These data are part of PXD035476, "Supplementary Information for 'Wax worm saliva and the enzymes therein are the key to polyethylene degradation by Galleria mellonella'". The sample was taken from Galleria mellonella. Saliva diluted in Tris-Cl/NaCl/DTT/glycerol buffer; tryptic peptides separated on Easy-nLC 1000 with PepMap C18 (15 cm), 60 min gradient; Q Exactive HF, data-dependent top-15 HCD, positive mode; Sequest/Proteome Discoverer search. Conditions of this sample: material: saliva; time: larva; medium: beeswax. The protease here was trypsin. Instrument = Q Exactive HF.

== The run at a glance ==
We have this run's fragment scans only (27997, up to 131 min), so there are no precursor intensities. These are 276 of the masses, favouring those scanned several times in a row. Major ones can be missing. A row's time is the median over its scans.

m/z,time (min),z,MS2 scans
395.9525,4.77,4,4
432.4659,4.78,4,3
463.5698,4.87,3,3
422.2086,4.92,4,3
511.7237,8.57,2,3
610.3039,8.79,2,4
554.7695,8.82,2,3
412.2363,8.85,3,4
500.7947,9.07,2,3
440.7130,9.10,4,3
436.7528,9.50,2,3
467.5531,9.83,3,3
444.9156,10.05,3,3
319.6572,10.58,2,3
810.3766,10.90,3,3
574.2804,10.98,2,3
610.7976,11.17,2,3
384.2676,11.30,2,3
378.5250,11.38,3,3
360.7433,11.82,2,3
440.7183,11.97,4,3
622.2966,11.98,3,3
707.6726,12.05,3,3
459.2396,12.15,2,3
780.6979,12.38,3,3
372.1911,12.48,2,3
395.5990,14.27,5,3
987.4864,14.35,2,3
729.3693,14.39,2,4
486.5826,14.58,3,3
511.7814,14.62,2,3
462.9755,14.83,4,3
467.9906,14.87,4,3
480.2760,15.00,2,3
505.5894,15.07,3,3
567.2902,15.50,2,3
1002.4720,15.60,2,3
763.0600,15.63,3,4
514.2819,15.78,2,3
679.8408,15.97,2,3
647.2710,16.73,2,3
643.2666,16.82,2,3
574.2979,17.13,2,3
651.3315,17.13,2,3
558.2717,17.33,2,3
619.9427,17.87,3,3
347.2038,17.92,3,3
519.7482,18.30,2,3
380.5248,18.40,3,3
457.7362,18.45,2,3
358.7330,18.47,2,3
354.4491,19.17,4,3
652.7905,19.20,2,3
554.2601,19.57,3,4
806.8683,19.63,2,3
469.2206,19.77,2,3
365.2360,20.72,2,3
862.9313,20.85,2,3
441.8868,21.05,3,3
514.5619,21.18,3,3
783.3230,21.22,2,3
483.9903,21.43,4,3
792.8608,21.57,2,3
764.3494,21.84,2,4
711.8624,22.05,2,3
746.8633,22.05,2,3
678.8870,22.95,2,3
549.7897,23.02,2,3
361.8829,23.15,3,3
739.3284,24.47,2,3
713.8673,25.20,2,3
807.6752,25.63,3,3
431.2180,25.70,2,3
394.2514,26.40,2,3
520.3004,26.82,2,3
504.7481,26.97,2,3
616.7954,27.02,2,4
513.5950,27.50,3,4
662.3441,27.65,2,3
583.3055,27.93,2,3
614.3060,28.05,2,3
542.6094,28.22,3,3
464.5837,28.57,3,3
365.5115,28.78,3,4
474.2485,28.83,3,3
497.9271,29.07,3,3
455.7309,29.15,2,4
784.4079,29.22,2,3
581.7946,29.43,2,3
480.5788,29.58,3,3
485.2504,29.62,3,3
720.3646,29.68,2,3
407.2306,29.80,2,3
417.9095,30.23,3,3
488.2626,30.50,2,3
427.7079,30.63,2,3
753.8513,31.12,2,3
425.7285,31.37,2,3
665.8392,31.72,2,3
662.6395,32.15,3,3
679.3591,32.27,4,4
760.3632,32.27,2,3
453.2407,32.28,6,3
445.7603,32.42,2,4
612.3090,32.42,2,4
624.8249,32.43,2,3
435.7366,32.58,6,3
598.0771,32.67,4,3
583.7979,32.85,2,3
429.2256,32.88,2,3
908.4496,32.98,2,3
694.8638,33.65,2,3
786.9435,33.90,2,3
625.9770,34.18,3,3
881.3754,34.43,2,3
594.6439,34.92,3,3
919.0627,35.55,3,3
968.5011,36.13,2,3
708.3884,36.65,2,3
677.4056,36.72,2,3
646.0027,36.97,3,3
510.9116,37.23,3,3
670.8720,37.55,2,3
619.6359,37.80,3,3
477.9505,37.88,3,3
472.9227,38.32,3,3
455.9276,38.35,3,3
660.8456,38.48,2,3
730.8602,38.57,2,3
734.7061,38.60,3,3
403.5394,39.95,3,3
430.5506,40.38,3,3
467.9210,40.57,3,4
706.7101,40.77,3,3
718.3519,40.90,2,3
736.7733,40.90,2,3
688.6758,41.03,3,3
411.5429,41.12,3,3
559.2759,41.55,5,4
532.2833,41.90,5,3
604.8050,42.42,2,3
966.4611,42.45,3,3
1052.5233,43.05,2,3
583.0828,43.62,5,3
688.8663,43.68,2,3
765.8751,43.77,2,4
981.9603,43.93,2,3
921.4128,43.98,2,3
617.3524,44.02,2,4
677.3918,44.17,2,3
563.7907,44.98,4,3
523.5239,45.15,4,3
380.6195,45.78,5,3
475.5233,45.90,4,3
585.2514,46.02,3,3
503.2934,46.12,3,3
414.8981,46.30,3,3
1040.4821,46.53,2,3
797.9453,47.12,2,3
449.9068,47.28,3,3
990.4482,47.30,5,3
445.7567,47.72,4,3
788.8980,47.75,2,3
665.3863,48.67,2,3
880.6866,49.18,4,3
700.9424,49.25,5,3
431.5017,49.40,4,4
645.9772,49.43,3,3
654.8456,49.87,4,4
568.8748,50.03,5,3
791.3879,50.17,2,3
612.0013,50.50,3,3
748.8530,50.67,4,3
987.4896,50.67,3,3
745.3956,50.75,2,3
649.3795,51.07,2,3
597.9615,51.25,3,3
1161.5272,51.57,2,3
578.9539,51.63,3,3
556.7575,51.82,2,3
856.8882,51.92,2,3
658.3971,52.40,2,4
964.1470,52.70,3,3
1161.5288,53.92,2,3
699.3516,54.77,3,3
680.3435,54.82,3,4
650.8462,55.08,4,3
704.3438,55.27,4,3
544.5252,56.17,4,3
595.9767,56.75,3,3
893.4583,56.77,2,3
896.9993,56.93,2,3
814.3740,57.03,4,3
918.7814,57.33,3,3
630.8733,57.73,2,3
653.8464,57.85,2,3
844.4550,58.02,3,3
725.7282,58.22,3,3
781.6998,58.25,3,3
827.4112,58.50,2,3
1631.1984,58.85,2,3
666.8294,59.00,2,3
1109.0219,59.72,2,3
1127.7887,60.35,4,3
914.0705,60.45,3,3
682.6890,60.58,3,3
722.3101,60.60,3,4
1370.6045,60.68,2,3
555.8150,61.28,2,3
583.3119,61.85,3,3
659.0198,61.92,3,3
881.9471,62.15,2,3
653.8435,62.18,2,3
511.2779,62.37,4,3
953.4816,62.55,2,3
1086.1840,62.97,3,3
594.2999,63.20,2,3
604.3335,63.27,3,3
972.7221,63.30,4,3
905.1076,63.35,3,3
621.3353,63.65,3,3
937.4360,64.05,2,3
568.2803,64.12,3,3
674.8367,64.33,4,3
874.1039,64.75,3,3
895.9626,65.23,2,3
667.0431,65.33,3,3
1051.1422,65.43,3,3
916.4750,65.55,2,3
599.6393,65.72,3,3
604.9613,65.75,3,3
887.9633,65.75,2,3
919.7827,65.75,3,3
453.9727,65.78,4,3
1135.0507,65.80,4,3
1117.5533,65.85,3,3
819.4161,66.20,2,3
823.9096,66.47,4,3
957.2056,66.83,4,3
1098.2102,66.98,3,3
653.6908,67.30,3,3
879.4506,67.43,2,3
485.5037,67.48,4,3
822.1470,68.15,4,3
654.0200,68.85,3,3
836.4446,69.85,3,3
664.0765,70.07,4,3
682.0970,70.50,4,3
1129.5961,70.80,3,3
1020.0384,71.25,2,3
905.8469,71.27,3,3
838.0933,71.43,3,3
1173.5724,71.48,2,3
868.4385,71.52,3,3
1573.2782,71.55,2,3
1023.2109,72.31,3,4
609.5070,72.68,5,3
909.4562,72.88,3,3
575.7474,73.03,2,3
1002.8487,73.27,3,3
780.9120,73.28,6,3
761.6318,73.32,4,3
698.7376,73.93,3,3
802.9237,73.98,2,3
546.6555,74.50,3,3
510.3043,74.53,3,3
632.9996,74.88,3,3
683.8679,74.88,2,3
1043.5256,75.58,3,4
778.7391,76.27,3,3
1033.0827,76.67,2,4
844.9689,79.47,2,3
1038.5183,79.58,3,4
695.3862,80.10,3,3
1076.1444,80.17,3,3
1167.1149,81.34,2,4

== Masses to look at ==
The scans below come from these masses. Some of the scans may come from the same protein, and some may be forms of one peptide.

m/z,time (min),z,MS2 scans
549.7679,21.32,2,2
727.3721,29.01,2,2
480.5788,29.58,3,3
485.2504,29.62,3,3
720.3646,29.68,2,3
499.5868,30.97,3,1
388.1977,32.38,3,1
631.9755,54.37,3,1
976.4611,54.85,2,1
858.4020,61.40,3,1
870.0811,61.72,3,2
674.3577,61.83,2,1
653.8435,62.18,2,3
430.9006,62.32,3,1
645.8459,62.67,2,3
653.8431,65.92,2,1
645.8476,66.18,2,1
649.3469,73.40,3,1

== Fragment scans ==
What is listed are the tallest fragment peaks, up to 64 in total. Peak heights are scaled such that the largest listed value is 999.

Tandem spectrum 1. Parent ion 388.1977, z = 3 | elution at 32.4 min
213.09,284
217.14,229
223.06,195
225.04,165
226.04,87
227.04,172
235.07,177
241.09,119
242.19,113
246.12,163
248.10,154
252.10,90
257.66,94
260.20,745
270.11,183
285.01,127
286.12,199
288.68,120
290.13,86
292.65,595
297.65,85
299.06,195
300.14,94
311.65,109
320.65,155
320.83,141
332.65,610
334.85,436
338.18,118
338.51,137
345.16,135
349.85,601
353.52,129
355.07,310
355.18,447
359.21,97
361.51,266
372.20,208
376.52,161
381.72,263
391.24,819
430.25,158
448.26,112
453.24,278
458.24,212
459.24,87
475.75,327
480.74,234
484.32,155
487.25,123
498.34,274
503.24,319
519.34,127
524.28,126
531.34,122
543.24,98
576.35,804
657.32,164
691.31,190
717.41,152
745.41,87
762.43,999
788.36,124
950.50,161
Annotated peaks: 260.20 y2 | 391.24 y3 | 576.35 y4 | 288.68 y4^2 | 762.43 y5 | 381.72 y5^2 | 950.50 y7 | 475.75 y7^2 | 524.28 y8^2 | 349.85 y8^3 | 213.09 b2 | 270.11 b3 | 242.19 y2-H2O | 745.41 y5-NH3 | 252.10 b3-H2O | 286.12 int. PGM | 503.24 int. MWK(+57.02) | 657.32 int. PGMWK(+57.02) | 788.36 int. PGMWK(+57.02)M
Ranking:
1) DPGMWK(+57.02)MLK (toss-up)
2) DPGMWKM(+57.02)LK (long shot)
Positional isomers that this scan does not fully resolve.
Source protein: Basic juvenile hormone-suppressible protein 1 (LOC113509921, A0A6J1WF64), if the peptide is right

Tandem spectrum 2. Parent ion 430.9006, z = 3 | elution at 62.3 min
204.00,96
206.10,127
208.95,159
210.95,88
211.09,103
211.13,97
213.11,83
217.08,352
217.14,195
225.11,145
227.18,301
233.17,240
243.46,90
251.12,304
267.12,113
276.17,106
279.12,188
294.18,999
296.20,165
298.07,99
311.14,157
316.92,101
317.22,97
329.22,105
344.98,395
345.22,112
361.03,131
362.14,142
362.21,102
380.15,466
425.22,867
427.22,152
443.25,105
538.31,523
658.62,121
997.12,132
Annotated peaks: 294.18 y2 | 425.22 y3 | 213.11 y3^2 | 538.31 y4 | 227.18 b2 | 443.25 b4 | 276.17 y2-H2O | 296.20 b3-H2O | 362.14 int. SEY-H2O | 380.15 int. SEY
Ranking:
1) LISEYFIMFK (near certain)
Source protein: Basic juvenile hormone-suppressible protein 1 (LOC113509921, A0A6J1WF64)

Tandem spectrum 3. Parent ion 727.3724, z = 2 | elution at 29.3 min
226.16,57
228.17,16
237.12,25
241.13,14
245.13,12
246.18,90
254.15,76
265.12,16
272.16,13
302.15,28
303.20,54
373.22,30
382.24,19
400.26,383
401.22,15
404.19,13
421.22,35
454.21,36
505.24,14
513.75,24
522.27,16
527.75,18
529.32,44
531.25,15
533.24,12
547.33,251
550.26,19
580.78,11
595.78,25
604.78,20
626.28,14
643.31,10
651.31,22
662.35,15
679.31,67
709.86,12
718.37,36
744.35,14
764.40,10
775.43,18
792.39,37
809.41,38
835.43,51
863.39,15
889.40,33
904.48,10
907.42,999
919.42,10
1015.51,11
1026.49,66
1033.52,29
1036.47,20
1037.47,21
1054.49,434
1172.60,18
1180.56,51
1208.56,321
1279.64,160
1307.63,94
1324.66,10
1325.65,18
Annotated peaks: none made
Ranking: no reliable match

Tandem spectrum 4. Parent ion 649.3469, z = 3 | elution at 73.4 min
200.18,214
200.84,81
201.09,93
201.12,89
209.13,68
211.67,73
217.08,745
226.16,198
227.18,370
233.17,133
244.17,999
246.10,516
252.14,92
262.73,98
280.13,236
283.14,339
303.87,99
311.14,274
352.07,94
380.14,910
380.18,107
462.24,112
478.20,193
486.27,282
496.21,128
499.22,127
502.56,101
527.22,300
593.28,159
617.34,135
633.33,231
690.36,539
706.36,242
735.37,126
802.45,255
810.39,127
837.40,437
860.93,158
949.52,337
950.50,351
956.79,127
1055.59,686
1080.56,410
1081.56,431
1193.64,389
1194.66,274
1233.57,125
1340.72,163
Compared with scan 2, this peptide measures about 655.34 Da heavier. Shared peaks include scan 2's b2. Shifted by that mass: that scan's y2 to 949.52 (y7 here), y3 to 1080.56 (y8 here), y4 to 1193.64 (y9 here).
Annotated peaks: 244.17 y2 | 617.34 y5 | 802.45 y6 | 949.52 y7 | 1080.56 y8 | 1193.64 y9 | 1340.72 y10 | 227.18 b2 | 226.16 y2-H2O | 735.37 b6-H2O | 380.14 int. SEY | 462.24 int. FK(+57.02)E | 527.22 int. SEYF | 593.28 int. MFK(+57.02)E | 1081.56 y8 iso1
Ranking:
1) LISEYFIMFK(+57.02)EMLPK (likely)
Source protein: Basic juvenile hormone-suppressible protein 1 (LOC113509921, A0A6J1WF64), if the peptide is right

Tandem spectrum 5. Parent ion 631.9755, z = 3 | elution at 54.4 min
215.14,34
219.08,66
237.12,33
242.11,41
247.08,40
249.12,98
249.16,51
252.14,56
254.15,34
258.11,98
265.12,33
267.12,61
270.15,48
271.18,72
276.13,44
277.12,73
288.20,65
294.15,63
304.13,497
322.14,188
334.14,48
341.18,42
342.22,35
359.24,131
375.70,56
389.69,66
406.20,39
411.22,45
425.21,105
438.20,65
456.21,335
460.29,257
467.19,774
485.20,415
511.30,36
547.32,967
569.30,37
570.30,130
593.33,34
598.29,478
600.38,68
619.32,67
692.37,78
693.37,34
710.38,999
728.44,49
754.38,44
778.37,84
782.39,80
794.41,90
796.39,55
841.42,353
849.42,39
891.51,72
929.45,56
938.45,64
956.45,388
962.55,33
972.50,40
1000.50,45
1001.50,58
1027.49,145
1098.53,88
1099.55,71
Annotated peaks: 288.20 y2 | 359.24 y3 | 460.29 y4 | 547.32 y5 | 710.38 y6 | 841.42 y7 | 956.45 y8 | 1027.49 y9 | 1098.53 y10 | 322.14 b2 | 485.20 b3 | 598.29 b4 | 796.39 b6 | 271.18 y2-NH3 | 342.22 y3-NH3 | 692.37 y6-H2O | 304.13 b2-H2O | 467.19 b3-H2O | 778.37 b6-H2O | 849.42 b7-H2O | 294.15 a2 | 570.30 a4 | 219.08 int. DM-CO | 237.12 int. TY-CO | 247.08 int. DM | 252.14 int. PTA-H2O | 258.11 int. AAD | 265.12 int. TY | 270.15 int. PTA | 341.18 int. PTAA | 456.21 int. PTAAD
Ranking:
1) (+57.02)-YTYIPTAADMYSTALR (likely)
Source protein: Basic juvenile hormone-suppressible protein 1 (LOC113509921, A0A6J1WF64), if the peptide is right

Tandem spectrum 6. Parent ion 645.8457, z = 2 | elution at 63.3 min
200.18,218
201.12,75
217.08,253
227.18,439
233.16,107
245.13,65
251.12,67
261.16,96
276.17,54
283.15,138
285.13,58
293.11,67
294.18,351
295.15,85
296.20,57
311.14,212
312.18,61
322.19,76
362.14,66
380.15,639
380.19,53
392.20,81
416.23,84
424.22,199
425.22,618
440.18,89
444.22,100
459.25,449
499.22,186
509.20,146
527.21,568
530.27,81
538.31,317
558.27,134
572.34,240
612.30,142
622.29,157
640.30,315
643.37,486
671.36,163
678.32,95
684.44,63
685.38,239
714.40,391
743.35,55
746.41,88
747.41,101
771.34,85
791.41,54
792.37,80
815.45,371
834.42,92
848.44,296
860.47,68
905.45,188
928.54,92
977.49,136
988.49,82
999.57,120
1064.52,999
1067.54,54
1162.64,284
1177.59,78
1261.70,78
The same neutral mass as scan 2, in a different charge state. Recurring here: scan 2's b2, y2, y3 and y4.
Annotated peaks: 294.18 y2 | 425.22 y3 | 538.31 y4 | 685.38 y5 | 848.44 y6 | 977.49 y7 | 1064.52 y8 | 1177.59 y9 | 227.18 b2 | 276.17 y2-H2O | 296.20 b3-H2O | 362.14 int. SEY-H2O | 380.15 int. SEY | 392.20 int. FIM | 424.22 int. YFI | 440.18 int. EYF | 527.21 int. SEYF
Ranking:
1) LISEYFIMFK (near certain)
Source protein: Basic juvenile hormone-suppressible protein 1 (LOC113509921, A0A6J1WF64)

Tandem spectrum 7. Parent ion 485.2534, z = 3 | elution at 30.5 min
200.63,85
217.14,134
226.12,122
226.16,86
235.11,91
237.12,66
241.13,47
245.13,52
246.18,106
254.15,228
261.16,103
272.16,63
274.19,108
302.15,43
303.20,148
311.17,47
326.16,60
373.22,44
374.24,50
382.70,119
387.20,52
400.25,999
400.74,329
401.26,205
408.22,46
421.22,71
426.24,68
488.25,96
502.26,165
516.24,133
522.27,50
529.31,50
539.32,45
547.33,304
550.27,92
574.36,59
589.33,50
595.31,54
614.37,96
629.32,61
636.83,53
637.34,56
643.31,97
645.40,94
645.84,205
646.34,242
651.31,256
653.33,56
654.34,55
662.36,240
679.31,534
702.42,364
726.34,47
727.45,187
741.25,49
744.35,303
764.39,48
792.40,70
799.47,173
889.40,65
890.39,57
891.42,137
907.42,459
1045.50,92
Annotated peaks: none made
Ranking: not identified

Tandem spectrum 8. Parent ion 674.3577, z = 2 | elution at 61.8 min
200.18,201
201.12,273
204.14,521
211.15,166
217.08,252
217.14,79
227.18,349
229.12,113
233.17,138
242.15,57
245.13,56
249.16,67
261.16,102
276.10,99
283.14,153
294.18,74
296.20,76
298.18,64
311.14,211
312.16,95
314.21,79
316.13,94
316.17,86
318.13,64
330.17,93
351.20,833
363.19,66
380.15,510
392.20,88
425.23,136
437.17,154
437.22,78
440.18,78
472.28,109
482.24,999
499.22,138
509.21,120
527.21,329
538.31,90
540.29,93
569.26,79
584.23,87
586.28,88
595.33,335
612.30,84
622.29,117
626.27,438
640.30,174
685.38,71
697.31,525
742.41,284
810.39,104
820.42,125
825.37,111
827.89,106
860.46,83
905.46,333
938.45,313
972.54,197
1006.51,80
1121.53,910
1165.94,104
Relative to scan 2, the neutral mass is about 57.02 Da heavier. Shared peaks include scan 2's b2. Shifted by that mass: that scan's y2 to 351.20, y3 to 482.24, y4 to 595.33.
Annotated peaks: 204.14 y1 | 351.20 y2 | 482.24 y3 | 595.33 y4 | 905.46 y6 | 1121.53 y8 | 227.18 b2 | 314.21 b3 | 363.19 y5-NH3^2 | 296.20 b3-H2O | 312.16 int. ISE-H2O | 330.17 int. ISE | 380.15 int. SEY | 392.20 int. FIM | 440.18 int. EYF | 527.21 int. SEYF
Ranking:
1) LISEYFIMFK(+57.02) (toss-up)
2) LISEYFIM(+57.02)FK (long shot)
Positional isomers that this scan does not fully resolve.
Source protein: Basic juvenile hormone-suppressible protein 1 (LOC113509921, A0A6J1WF64), if the peptide is right

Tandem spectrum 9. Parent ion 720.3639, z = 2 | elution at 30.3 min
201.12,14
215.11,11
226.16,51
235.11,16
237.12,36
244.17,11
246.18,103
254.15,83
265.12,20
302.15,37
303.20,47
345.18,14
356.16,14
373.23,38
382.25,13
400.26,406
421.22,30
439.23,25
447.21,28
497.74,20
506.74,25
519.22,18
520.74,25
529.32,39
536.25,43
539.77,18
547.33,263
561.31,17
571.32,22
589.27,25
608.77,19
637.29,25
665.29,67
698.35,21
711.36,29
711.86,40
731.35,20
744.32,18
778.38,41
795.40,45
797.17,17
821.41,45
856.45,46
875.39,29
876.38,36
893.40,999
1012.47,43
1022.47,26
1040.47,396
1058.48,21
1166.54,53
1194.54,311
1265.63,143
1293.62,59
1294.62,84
Annotated peaks: 246.18 y2 | 303.20 y3 | 400.26 y4 | 547.33 y5 | 265.12 b2 | 421.22 b3 | 536.25 b4 | 665.29 b5 | 778.38 b6 | 893.40 b7 | 447.21 b7^2 | 1040.47 b8 | 520.74 b8^2 | 1194.54 b10 | 1293.62 b11 | 382.25 y4-H2O | 519.22 b4-NH3 | 875.39 b7-H2O | 876.38 b7-NH3 | 1022.47 b8-H2O | 237.12 a2 | 637.29 a5 | 1012.47 a8 | 1166.54 a10 | 711.36 parent-H2O^2 | 711.86 parent-NH3^2 | 254.15 int. PGV | 302.15 int. FPG | 1294.62 b11 iso1
Ranking:
1) YTRDELDFPGVK (near certain)
Source protein: Basic juvenile hormone-suppressible protein 1 (LOC113509921, A0A6J1WF64)

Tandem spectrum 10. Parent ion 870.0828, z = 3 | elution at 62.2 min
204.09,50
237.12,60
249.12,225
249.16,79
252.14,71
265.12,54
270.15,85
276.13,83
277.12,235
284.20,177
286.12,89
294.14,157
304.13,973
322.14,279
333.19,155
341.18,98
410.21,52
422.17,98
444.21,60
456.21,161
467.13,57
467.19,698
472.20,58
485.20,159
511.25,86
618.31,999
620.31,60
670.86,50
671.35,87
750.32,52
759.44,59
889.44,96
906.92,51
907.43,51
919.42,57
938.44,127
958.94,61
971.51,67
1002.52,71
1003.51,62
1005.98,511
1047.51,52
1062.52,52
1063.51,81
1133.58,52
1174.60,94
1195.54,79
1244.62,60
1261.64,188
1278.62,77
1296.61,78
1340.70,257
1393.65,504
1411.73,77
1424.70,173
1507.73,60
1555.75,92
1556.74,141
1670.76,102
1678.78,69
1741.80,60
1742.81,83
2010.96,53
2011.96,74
Annotated peaks: 333.19 y2 | 618.31 y5 | 889.44 y7 | 1002.52 y8 | 1174.60 y10 | 1261.64 y11 | 1424.70 y12 | 1555.75 y13 | 1670.76 y14 | 1741.80 y15 | 906.92 y16^2 | 2010.96 y18 | 1005.98 y18^2 | 1062.52 y19^2 | 322.14 b2 | 485.20 b3 | 1244.62 y11-NH3 | 304.13 b2-H2O | 467.19 b3-H2O | 294.14 a2 | 237.12 int. TY-CO | 252.14 int. PTA-H2O | 265.12 int. TY | 270.15 int. PTA | 286.12 int. PGM | 341.18 int. PTAA | 456.21 int. PTAAD | 1556.74 y13 iso1 | 1742.81 y15 iso1 | 2011.96 y18 iso1
Ranking:
1) (+57.02)-YTYIPTAADMYSTALRDPGMWK (likely)
Source protein: Basic juvenile hormone-suppressible protein 1 (LOC113509921, A0A6J1WF64), if the peptide is right

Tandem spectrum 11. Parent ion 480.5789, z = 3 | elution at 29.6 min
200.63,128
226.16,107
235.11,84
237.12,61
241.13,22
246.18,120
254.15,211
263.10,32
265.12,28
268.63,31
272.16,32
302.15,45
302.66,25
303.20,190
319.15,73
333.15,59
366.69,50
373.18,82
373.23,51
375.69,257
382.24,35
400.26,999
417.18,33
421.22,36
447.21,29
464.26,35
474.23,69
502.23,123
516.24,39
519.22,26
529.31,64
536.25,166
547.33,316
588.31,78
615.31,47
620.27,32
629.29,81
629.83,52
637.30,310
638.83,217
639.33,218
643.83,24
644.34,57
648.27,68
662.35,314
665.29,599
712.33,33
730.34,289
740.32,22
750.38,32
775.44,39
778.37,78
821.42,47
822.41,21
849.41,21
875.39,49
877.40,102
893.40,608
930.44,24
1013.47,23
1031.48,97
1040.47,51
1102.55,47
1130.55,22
Same neutral mass as scan 9, in a different charge state. Recurring here: that scan's b6, b7, b7^2, b8, y2, y3, y4 and y5.
Annotated peaks: 246.18 y2 | 303.20 y3 | 400.26 y4 | 200.63 y4^2 | 547.33 y5 | 662.35 y6 | 775.44 y7 | 588.31 y10^2 | 638.83 y11^2 | 265.12 b2 | 421.22 b3 | 536.25 b4 | 268.63 b4^2 | 665.29 b5 | 333.15 b5^2 | 778.37 b6 | 893.40 b7 | 447.21 b7^2 | 1040.47 b8 | 382.24 y4-H2O | 644.34 y6-H2O | 629.83 y11-H2O^2 | 519.22 b4-NH3 | 648.27 b5-NH3 | 875.39 b7-H2O | 237.12 a2 | 637.30 a5 | 750.38 a6 | 235.11 int. DF-CO | 254.15 int. PGV | 263.10 int. DF | 302.15 int. FPG | 373.18 int. TRD | 417.18 int. DFPG | 502.23 int. TRDE | 639.33 y11^2 iso1
Ranking:
1) YTRDELDFPGVK (near certain)
Source protein: Basic juvenile hormone-suppressible protein 1 (LOC113509921, A0A6J1WF64)

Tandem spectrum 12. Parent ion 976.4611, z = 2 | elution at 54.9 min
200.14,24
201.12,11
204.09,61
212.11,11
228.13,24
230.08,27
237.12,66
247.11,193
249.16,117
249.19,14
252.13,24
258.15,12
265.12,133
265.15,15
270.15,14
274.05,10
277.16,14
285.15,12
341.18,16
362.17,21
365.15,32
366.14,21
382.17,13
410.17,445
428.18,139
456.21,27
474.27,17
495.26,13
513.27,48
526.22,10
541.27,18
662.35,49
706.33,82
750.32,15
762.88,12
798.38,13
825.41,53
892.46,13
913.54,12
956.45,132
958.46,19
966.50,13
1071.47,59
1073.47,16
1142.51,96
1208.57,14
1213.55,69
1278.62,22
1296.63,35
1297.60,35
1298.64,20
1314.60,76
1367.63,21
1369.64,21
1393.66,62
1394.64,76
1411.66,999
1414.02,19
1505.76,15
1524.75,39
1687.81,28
Annotated peaks: 474.27 y4 | 662.35 y6 | 825.41 y7 | 956.45 y8 | 1071.47 y9 | 1142.51 y10 | 1213.55 y11 | 1314.60 y12 | 1411.66 y13 | 706.33 y13^2 | 1524.75 y14 | 762.88 y14^2 | 1687.81 y15 | 265.12 b2 | 428.18 b3 | 541.27 b4 | 1393.66 y13-H2O | 1394.64 y13-NH3 | 247.11 b2-H2O | 410.17 b3-H2O | 237.12 a2 | 513.27 a4 | 249.16 int. YI-CO | 252.13 int. PTA-H2O | 270.15 int. PTA | 277.16 int. YI | 341.18 int. PTAA | 456.21 int. PTAAD
Ranking:
1) YTYIPTAADMYSTALRD (near certain)
Source protein: Basic juvenile hormone-suppressible protein 1 (LOC113509921, A0A6J1WF64)

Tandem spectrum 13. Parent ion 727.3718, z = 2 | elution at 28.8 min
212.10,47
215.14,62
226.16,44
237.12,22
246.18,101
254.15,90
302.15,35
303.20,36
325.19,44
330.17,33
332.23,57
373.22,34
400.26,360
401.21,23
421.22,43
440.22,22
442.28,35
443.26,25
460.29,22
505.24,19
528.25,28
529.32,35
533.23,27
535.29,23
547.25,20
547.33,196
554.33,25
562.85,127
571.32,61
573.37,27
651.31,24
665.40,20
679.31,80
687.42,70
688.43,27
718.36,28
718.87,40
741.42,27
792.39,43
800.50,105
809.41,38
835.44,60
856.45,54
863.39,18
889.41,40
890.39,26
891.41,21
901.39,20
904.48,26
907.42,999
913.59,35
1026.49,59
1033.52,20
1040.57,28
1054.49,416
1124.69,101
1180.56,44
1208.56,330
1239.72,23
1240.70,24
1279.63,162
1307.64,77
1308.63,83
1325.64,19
Annotated peaks: none made
Ranking: unidentified

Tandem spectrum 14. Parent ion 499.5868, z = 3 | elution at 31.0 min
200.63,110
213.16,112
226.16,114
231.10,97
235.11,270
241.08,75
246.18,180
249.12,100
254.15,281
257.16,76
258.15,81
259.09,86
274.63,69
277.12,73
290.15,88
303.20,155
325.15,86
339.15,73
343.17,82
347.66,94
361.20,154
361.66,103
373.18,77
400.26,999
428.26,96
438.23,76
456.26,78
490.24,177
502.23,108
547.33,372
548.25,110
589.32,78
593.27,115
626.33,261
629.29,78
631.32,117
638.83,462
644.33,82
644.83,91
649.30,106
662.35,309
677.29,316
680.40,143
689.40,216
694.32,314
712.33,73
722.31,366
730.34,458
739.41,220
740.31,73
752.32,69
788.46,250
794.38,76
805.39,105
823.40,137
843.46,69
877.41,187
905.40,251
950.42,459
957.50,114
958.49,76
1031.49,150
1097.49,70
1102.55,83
Compared with scan 11, this peptide measures about 57.02 Da heavier. Shared peaks include that scan's y2, y3, y4, y4^2, y5, y6 and y11^2. Moved by the same mass, divided by the ion's charge: scan 11's b4 to 593.27, b5 to 722.31, b5^2 to 361.66, b7 to 950.42, b8 to 1097.49.
Annotated peaks: 246.18 y2 | 303.20 y3 | 400.26 y4 | 200.63 y4^2 | 547.33 y5 | 662.35 y6 | 638.83 y11^2 | 593.27 b4 | 722.31 b5 | 361.66 b5^2 | 950.42 b7 | 1097.49 b8 | 694.32 a5 | 254.15 int. PGV | 373.18 int. TRD | 502.23 int. TRDE
Ranking:
1) (+57.02)-YTRDELDFPGVK (very likely)
Source protein: Basic juvenile hormone-suppressible protein 1 (LOC113509921, A0A6J1WF64)

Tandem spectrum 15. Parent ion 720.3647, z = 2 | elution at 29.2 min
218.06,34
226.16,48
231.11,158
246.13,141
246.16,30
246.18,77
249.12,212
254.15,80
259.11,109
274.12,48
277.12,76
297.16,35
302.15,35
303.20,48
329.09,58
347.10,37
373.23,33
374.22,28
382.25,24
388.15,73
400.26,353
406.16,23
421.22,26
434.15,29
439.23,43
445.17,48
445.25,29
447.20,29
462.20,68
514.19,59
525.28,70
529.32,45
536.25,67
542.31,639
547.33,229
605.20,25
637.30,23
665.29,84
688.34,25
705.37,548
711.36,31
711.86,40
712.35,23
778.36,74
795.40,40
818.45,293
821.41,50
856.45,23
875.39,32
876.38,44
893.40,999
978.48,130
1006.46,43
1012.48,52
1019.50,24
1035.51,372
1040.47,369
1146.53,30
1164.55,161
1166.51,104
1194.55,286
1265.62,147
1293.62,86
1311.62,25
Same neutral mass as scan 11, at another charge and at about the same time. The peaks in common include scan 11's b6, b7, b7^2, b8, y2, y3, y4 and y5.
Annotated peaks: 246.18 y2 | 303.20 y3 | 400.26 y4 | 547.33 y5 | 1019.50 y9 | 421.22 b3 | 536.25 b4 | 665.29 b5 | 778.36 b6 | 893.40 b7 | 447.20 b7^2 | 1040.47 b8 | 1194.55 b10 | 1293.62 b11 | 382.25 y4-H2O | 875.39 b7-H2O | 876.38 b7-NH3 | 637.30 a5 | 1012.48 a8 | 1265.62 a11 | 711.36 parent-H2O^2 | 711.86 parent-NH3^2 | 254.15 int. PGV | 302.15 int. FPG
Ranking:
1) YTRDELDFPGVK (near certain)
Source protein: Basic juvenile hormone-suppressible protein 1 (LOC113509921, A0A6J1WF64)

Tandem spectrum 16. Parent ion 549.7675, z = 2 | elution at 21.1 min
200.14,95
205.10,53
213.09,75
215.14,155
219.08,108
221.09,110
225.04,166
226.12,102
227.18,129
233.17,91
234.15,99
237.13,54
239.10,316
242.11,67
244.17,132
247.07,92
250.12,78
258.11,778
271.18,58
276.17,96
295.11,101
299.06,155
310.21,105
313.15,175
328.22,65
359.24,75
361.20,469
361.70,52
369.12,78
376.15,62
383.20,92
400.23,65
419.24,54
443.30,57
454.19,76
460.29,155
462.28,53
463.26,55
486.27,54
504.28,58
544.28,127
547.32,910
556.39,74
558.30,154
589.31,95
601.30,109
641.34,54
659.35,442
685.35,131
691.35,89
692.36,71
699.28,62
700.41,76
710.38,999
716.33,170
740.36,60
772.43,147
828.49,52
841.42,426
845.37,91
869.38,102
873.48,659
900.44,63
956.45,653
Annotated peaks: 359.24 y3 | 460.29 y4 | 547.32 y5 | 710.38 y6 | 841.42 y7 | 956.45 y8 | 258.11 b3 | 271.18 y2-NH3
Ranking:
1) AADMYSTALR (near certain)
Source protein: Basic juvenile hormone-suppressible protein 1 (LOC113509921, A0A6J1WF64)

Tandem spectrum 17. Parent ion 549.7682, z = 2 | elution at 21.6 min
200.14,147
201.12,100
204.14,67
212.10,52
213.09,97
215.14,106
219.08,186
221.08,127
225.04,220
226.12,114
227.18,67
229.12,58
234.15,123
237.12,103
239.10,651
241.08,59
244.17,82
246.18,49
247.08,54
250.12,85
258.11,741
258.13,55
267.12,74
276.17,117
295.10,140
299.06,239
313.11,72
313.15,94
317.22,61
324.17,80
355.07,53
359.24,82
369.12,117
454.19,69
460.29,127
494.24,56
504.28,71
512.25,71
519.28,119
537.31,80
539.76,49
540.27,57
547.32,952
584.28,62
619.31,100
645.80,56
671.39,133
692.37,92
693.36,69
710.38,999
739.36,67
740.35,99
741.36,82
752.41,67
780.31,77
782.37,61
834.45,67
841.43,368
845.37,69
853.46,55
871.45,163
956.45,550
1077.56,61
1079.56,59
Same precursor as scan 16. Recurring here: scan 16's b3, y3, y4, y5, y6, y7 and y8.
Annotated peaks: 359.24 y3 | 460.29 y4 | 547.32 y5 | 710.38 y6 | 841.43 y7 | 956.45 y8 | 258.11 b3 | 692.37 y6-H2O | 693.36 y6-NH3
Ranking:
1) AADMYSTALR (near certain)
Source protein: Basic juvenile hormone-suppressible protein 1 (LOC113509921, A0A6J1WF64)

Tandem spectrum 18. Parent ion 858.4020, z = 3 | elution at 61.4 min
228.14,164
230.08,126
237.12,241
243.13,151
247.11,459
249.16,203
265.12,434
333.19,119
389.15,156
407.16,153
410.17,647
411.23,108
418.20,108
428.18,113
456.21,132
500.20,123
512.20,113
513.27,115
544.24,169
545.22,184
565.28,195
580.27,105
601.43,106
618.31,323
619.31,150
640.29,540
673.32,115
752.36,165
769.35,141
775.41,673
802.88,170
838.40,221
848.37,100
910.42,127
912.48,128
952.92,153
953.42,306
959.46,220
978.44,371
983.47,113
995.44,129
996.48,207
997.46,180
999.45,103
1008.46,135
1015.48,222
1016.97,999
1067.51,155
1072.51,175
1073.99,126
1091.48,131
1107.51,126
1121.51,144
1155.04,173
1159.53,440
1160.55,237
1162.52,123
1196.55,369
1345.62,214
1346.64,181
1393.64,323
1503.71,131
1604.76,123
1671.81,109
Annotated peaks: 333.19 y2 | 618.31 y5 | 456.21 y7^2 | 1016.97 y18^2 | 1155.04 y20^2 | 265.12 b2 | 428.18 b3 | 978.44 b17^2 | 1008.46 y18-NH3^2 | 1196.55 y21-H2O^2 | 247.11 b2-H2O | 410.17 b3-H2O | 237.12 a2 | 389.15 int. AADM
Ranking:
1) YTYIPTAADMYSTALRDPGMWK and a sodium ion in place of a proton (+21.982 Da), position not fixed by the fragments (toss-up)
Source protein: Basic juvenile hormone-suppressible protein 1 (LOC113509921, A0A6J1WF64), if the peptide is right

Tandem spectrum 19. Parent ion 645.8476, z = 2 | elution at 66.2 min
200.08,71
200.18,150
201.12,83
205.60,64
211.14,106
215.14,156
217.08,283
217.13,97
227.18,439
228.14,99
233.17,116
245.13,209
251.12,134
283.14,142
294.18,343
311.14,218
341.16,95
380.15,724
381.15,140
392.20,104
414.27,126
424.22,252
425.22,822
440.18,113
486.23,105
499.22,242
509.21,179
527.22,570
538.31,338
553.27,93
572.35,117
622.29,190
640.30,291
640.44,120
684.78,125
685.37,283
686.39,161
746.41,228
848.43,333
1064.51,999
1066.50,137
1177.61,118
Same neutral mass as scan 2, in a different charge state, but 4 min later. Shared peaks include that scan's b2, y2, y3 and y4.
Annotated peaks: 294.18 y2 | 425.22 y3 | 538.31 y4 | 685.37 y5 | 848.43 y6 | 1064.51 y8 | 1177.61 y9 | 227.18 b2 | 380.15 int. SEY | 392.20 int. FIM | 424.22 int. YFI | 440.18 int. EYF | 527.22 int. SEYF | 553.27 int. EYFI
Ranking:
1) LISEYFIMFK (near certain)
Source protein: Basic juvenile hormone-suppressible protein 1 (LOC113509921, A0A6J1WF64)

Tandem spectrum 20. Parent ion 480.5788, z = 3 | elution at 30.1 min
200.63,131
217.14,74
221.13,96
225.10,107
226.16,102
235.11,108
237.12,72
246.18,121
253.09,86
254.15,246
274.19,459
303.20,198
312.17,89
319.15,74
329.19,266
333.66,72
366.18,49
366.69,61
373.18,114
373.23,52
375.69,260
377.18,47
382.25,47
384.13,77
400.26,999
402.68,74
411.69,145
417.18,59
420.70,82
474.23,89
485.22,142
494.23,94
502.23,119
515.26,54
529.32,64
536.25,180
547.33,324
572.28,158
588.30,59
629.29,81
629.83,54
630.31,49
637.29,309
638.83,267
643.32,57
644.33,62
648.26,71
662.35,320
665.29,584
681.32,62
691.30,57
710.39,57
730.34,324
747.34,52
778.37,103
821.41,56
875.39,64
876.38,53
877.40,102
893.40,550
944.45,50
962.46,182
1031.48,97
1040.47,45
The same neutral mass as scan 15, at another charge. The peaks in common include that scan's b5, b6, b7, b8, y2, y3, y4 and y5.
Annotated peaks: 246.18 y2 | 303.20 y3 | 400.26 y4 | 200.63 y4^2 | 547.33 y5 | 662.35 y6 | 588.30 y10^2 | 638.83 y11^2 | 536.25 b4 | 665.29 b5 | 778.37 b6 | 893.40 b7 | 1040.47 b8 | 382.25 y4-H2O | 629.83 y11-H2O^2 | 648.26 b5-NH3 | 875.39 b7-H2O | 876.38 b7-NH3 | 237.12 a2 | 637.29 a5 | 254.15 int. PGV | 373.18 int. TRD | 417.18 int. DFPG | 502.23 int. TRDE
Ranking:
1) YTRDELDFPGVK (near certain)
Source protein: Basic juvenile hormone-suppressible protein 1 (LOC113509921, A0A6J1WF64)

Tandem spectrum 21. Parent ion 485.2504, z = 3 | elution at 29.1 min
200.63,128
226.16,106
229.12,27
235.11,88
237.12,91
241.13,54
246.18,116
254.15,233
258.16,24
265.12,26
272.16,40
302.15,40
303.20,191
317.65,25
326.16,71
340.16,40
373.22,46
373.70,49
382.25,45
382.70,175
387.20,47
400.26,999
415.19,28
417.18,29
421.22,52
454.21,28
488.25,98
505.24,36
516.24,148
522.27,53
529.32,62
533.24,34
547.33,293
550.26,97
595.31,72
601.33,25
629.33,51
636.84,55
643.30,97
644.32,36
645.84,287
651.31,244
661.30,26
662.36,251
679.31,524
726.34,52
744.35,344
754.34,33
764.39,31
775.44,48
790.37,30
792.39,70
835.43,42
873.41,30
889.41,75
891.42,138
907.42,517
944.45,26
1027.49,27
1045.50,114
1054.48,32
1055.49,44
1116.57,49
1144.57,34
Annotated peaks: none made
Ranking: unidentified

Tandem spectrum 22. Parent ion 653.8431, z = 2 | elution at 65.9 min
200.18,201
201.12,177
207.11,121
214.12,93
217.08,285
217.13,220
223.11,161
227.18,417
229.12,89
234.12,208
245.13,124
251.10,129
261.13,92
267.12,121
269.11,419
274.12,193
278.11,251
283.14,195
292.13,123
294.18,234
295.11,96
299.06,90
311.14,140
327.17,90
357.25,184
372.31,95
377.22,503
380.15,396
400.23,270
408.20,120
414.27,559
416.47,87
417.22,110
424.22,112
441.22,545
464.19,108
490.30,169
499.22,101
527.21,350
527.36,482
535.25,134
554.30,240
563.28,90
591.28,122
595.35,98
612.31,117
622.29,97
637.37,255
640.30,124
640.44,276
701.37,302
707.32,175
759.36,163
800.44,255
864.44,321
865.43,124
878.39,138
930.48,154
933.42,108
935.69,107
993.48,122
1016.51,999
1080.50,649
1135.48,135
Compared with scan 19, this peptide measures about 15.99 Da heavier. The peaks in common include that scan's b2 and y2. Moved by the same mass: scan 19's y3 to 441.22, y4 to 554.30, y5 to 701.37, y6 to 864.44, y8 to 1080.50.
Annotated peaks: 294.18 y2 | 441.22 y3 | 554.30 y4 | 701.37 y5 | 864.44 y6 | 993.48 y7 | 1080.50 y8 | 227.18 b2 | 377.22 y3-CH4SO | 637.37 y5-CH4SO | 800.44 y6-CH4SO | 1016.51 y8-CH4SO | 380.15 int. SEY | 408.20 int. FIM(+15.99) | 424.22 int. YFI | 527.21 int. SEYF
Ranking:
1) LISEYFIM(+15.99)FK (near certain)
Source protein: Basic juvenile hormone-suppressible protein 1 (LOC113509921, A0A6J1WF64)

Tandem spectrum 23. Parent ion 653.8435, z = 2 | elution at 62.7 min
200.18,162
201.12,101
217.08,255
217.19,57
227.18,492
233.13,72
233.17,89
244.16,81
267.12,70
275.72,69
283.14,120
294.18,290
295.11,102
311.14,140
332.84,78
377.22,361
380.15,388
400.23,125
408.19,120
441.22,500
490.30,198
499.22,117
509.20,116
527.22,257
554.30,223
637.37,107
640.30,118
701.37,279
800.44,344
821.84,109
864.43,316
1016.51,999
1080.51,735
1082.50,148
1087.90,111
Same precursor as scan 22, but 3 min earlier. The peaks in common include scan 22's b2, y2, y3, y4, y5, y6 and y8.
Annotated peaks: 294.18 y2 | 441.22 y3 | 554.30 y4 | 701.37 y5 | 864.43 y6 | 1080.51 y8 | 227.18 b2 | 377.22 y3-CH4SO | 490.30 y4-CH4SO | 637.37 y5-CH4SO | 1016.51 y8-CH4SO | 380.15 int. SEY | 408.19 int. FIM(+15.99) | 527.22 int. SEYF
Ranking:
1) LISEYFIM(+15.99)FK (near certain)
Source protein: Basic juvenile hormone-suppressible protein 1 (LOC113509921, A0A6J1WF64)

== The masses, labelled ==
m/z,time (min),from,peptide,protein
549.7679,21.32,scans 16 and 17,AADMYSTALR,Basic juvenile hormone-suppressible protein 1 (A0A6J1WF64)
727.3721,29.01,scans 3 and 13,unassigned,-
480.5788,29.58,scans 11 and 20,YTRDELDFPGVK,Basic juvenile hormone-suppressible protein 1 (A0A6J1WF64)
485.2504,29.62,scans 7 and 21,unassigned,-
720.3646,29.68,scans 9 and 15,YTRDELDFPGVK,Basic juvenile hormone-suppressible protein 1 (A0A6J1WF64)
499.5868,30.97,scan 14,(+57.02)-YTRDELDFPGVK,Basic juvenile hormone-suppressible protein 1 (A0A6J1WF64)
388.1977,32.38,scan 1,DPGMWK(+57.02)MLK (uncertain),"Basic juvenile hormone-suppressible protein 1 (A0A6J1WF64), if the peptide is right"
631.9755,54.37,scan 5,(+57.02)-YTYIPTAADMYSTALR (uncertain),"Basic juvenile hormone-suppressible protein 1 (A0A6J1WF64), if the peptide is right"
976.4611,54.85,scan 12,YTYIPTAADMYSTALRD,Basic juvenile hormone-suppressible protein 1 (A0A6J1WF64)
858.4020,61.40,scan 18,YTYIPTAADMYSTALRDPGMWK + a sodium ion in place of a proton (+21.982 Da) (site open) (only a guess),"Basic juvenile hormone-suppressible protein 1 (A0A6J1WF64), if the peptide is right"
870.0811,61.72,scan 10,(+57.02)-YTYIPTAADMYSTALRDPGMWK (uncertain),"Basic juvenile hormone-suppressible protein 1 (A0A6J1WF64), if the peptide is right"
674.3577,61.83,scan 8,LISEYFIMFK(+57.02) (uncertain),"Basic juvenile hormone-suppressible protein 1 (A0A6J1WF64), if the peptide is right"
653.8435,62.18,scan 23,LISEYFIM(+15.99)FK,Basic juvenile hormone-suppressible protein 1 (A0A6J1WF64)
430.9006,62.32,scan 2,LISEYFIMFK,Basic juvenile hormone-suppressible protein 1 (A0A6J1WF64)
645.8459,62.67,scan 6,LISEYFIMFK,Basic juvenile hormone-suppressible protein 1 (A0A6J1WF64)
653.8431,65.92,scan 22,LISEYFIM(+15.99)FK,Basic juvenile hormone-suppressible protein 1 (A0A6J1WF64)
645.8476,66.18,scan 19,LISEYFIMFK,Basic juvenile hormone-suppressible protein 1 (A0A6J1WF64)
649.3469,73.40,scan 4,LISEYFIMFK(+57.02)EMLPK (uncertain),"Basic juvenile hormone-suppressible protein 1 (A0A6J1WF64), if the peptide is right"

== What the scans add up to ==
- Scans 2, 6, 9, 11, 12, 14, 15, 16, 17, 19, 20, 22 and 23: 4 peptides of Basic juvenile hormone-suppressible protein 1 (LOC113509921, A0A6J1WF64). These scans cover residues 415-431, 440-449 and 455-466 of its 752 residues. Scans 1, 4, 5, 8, 10 and 18 may belong here too.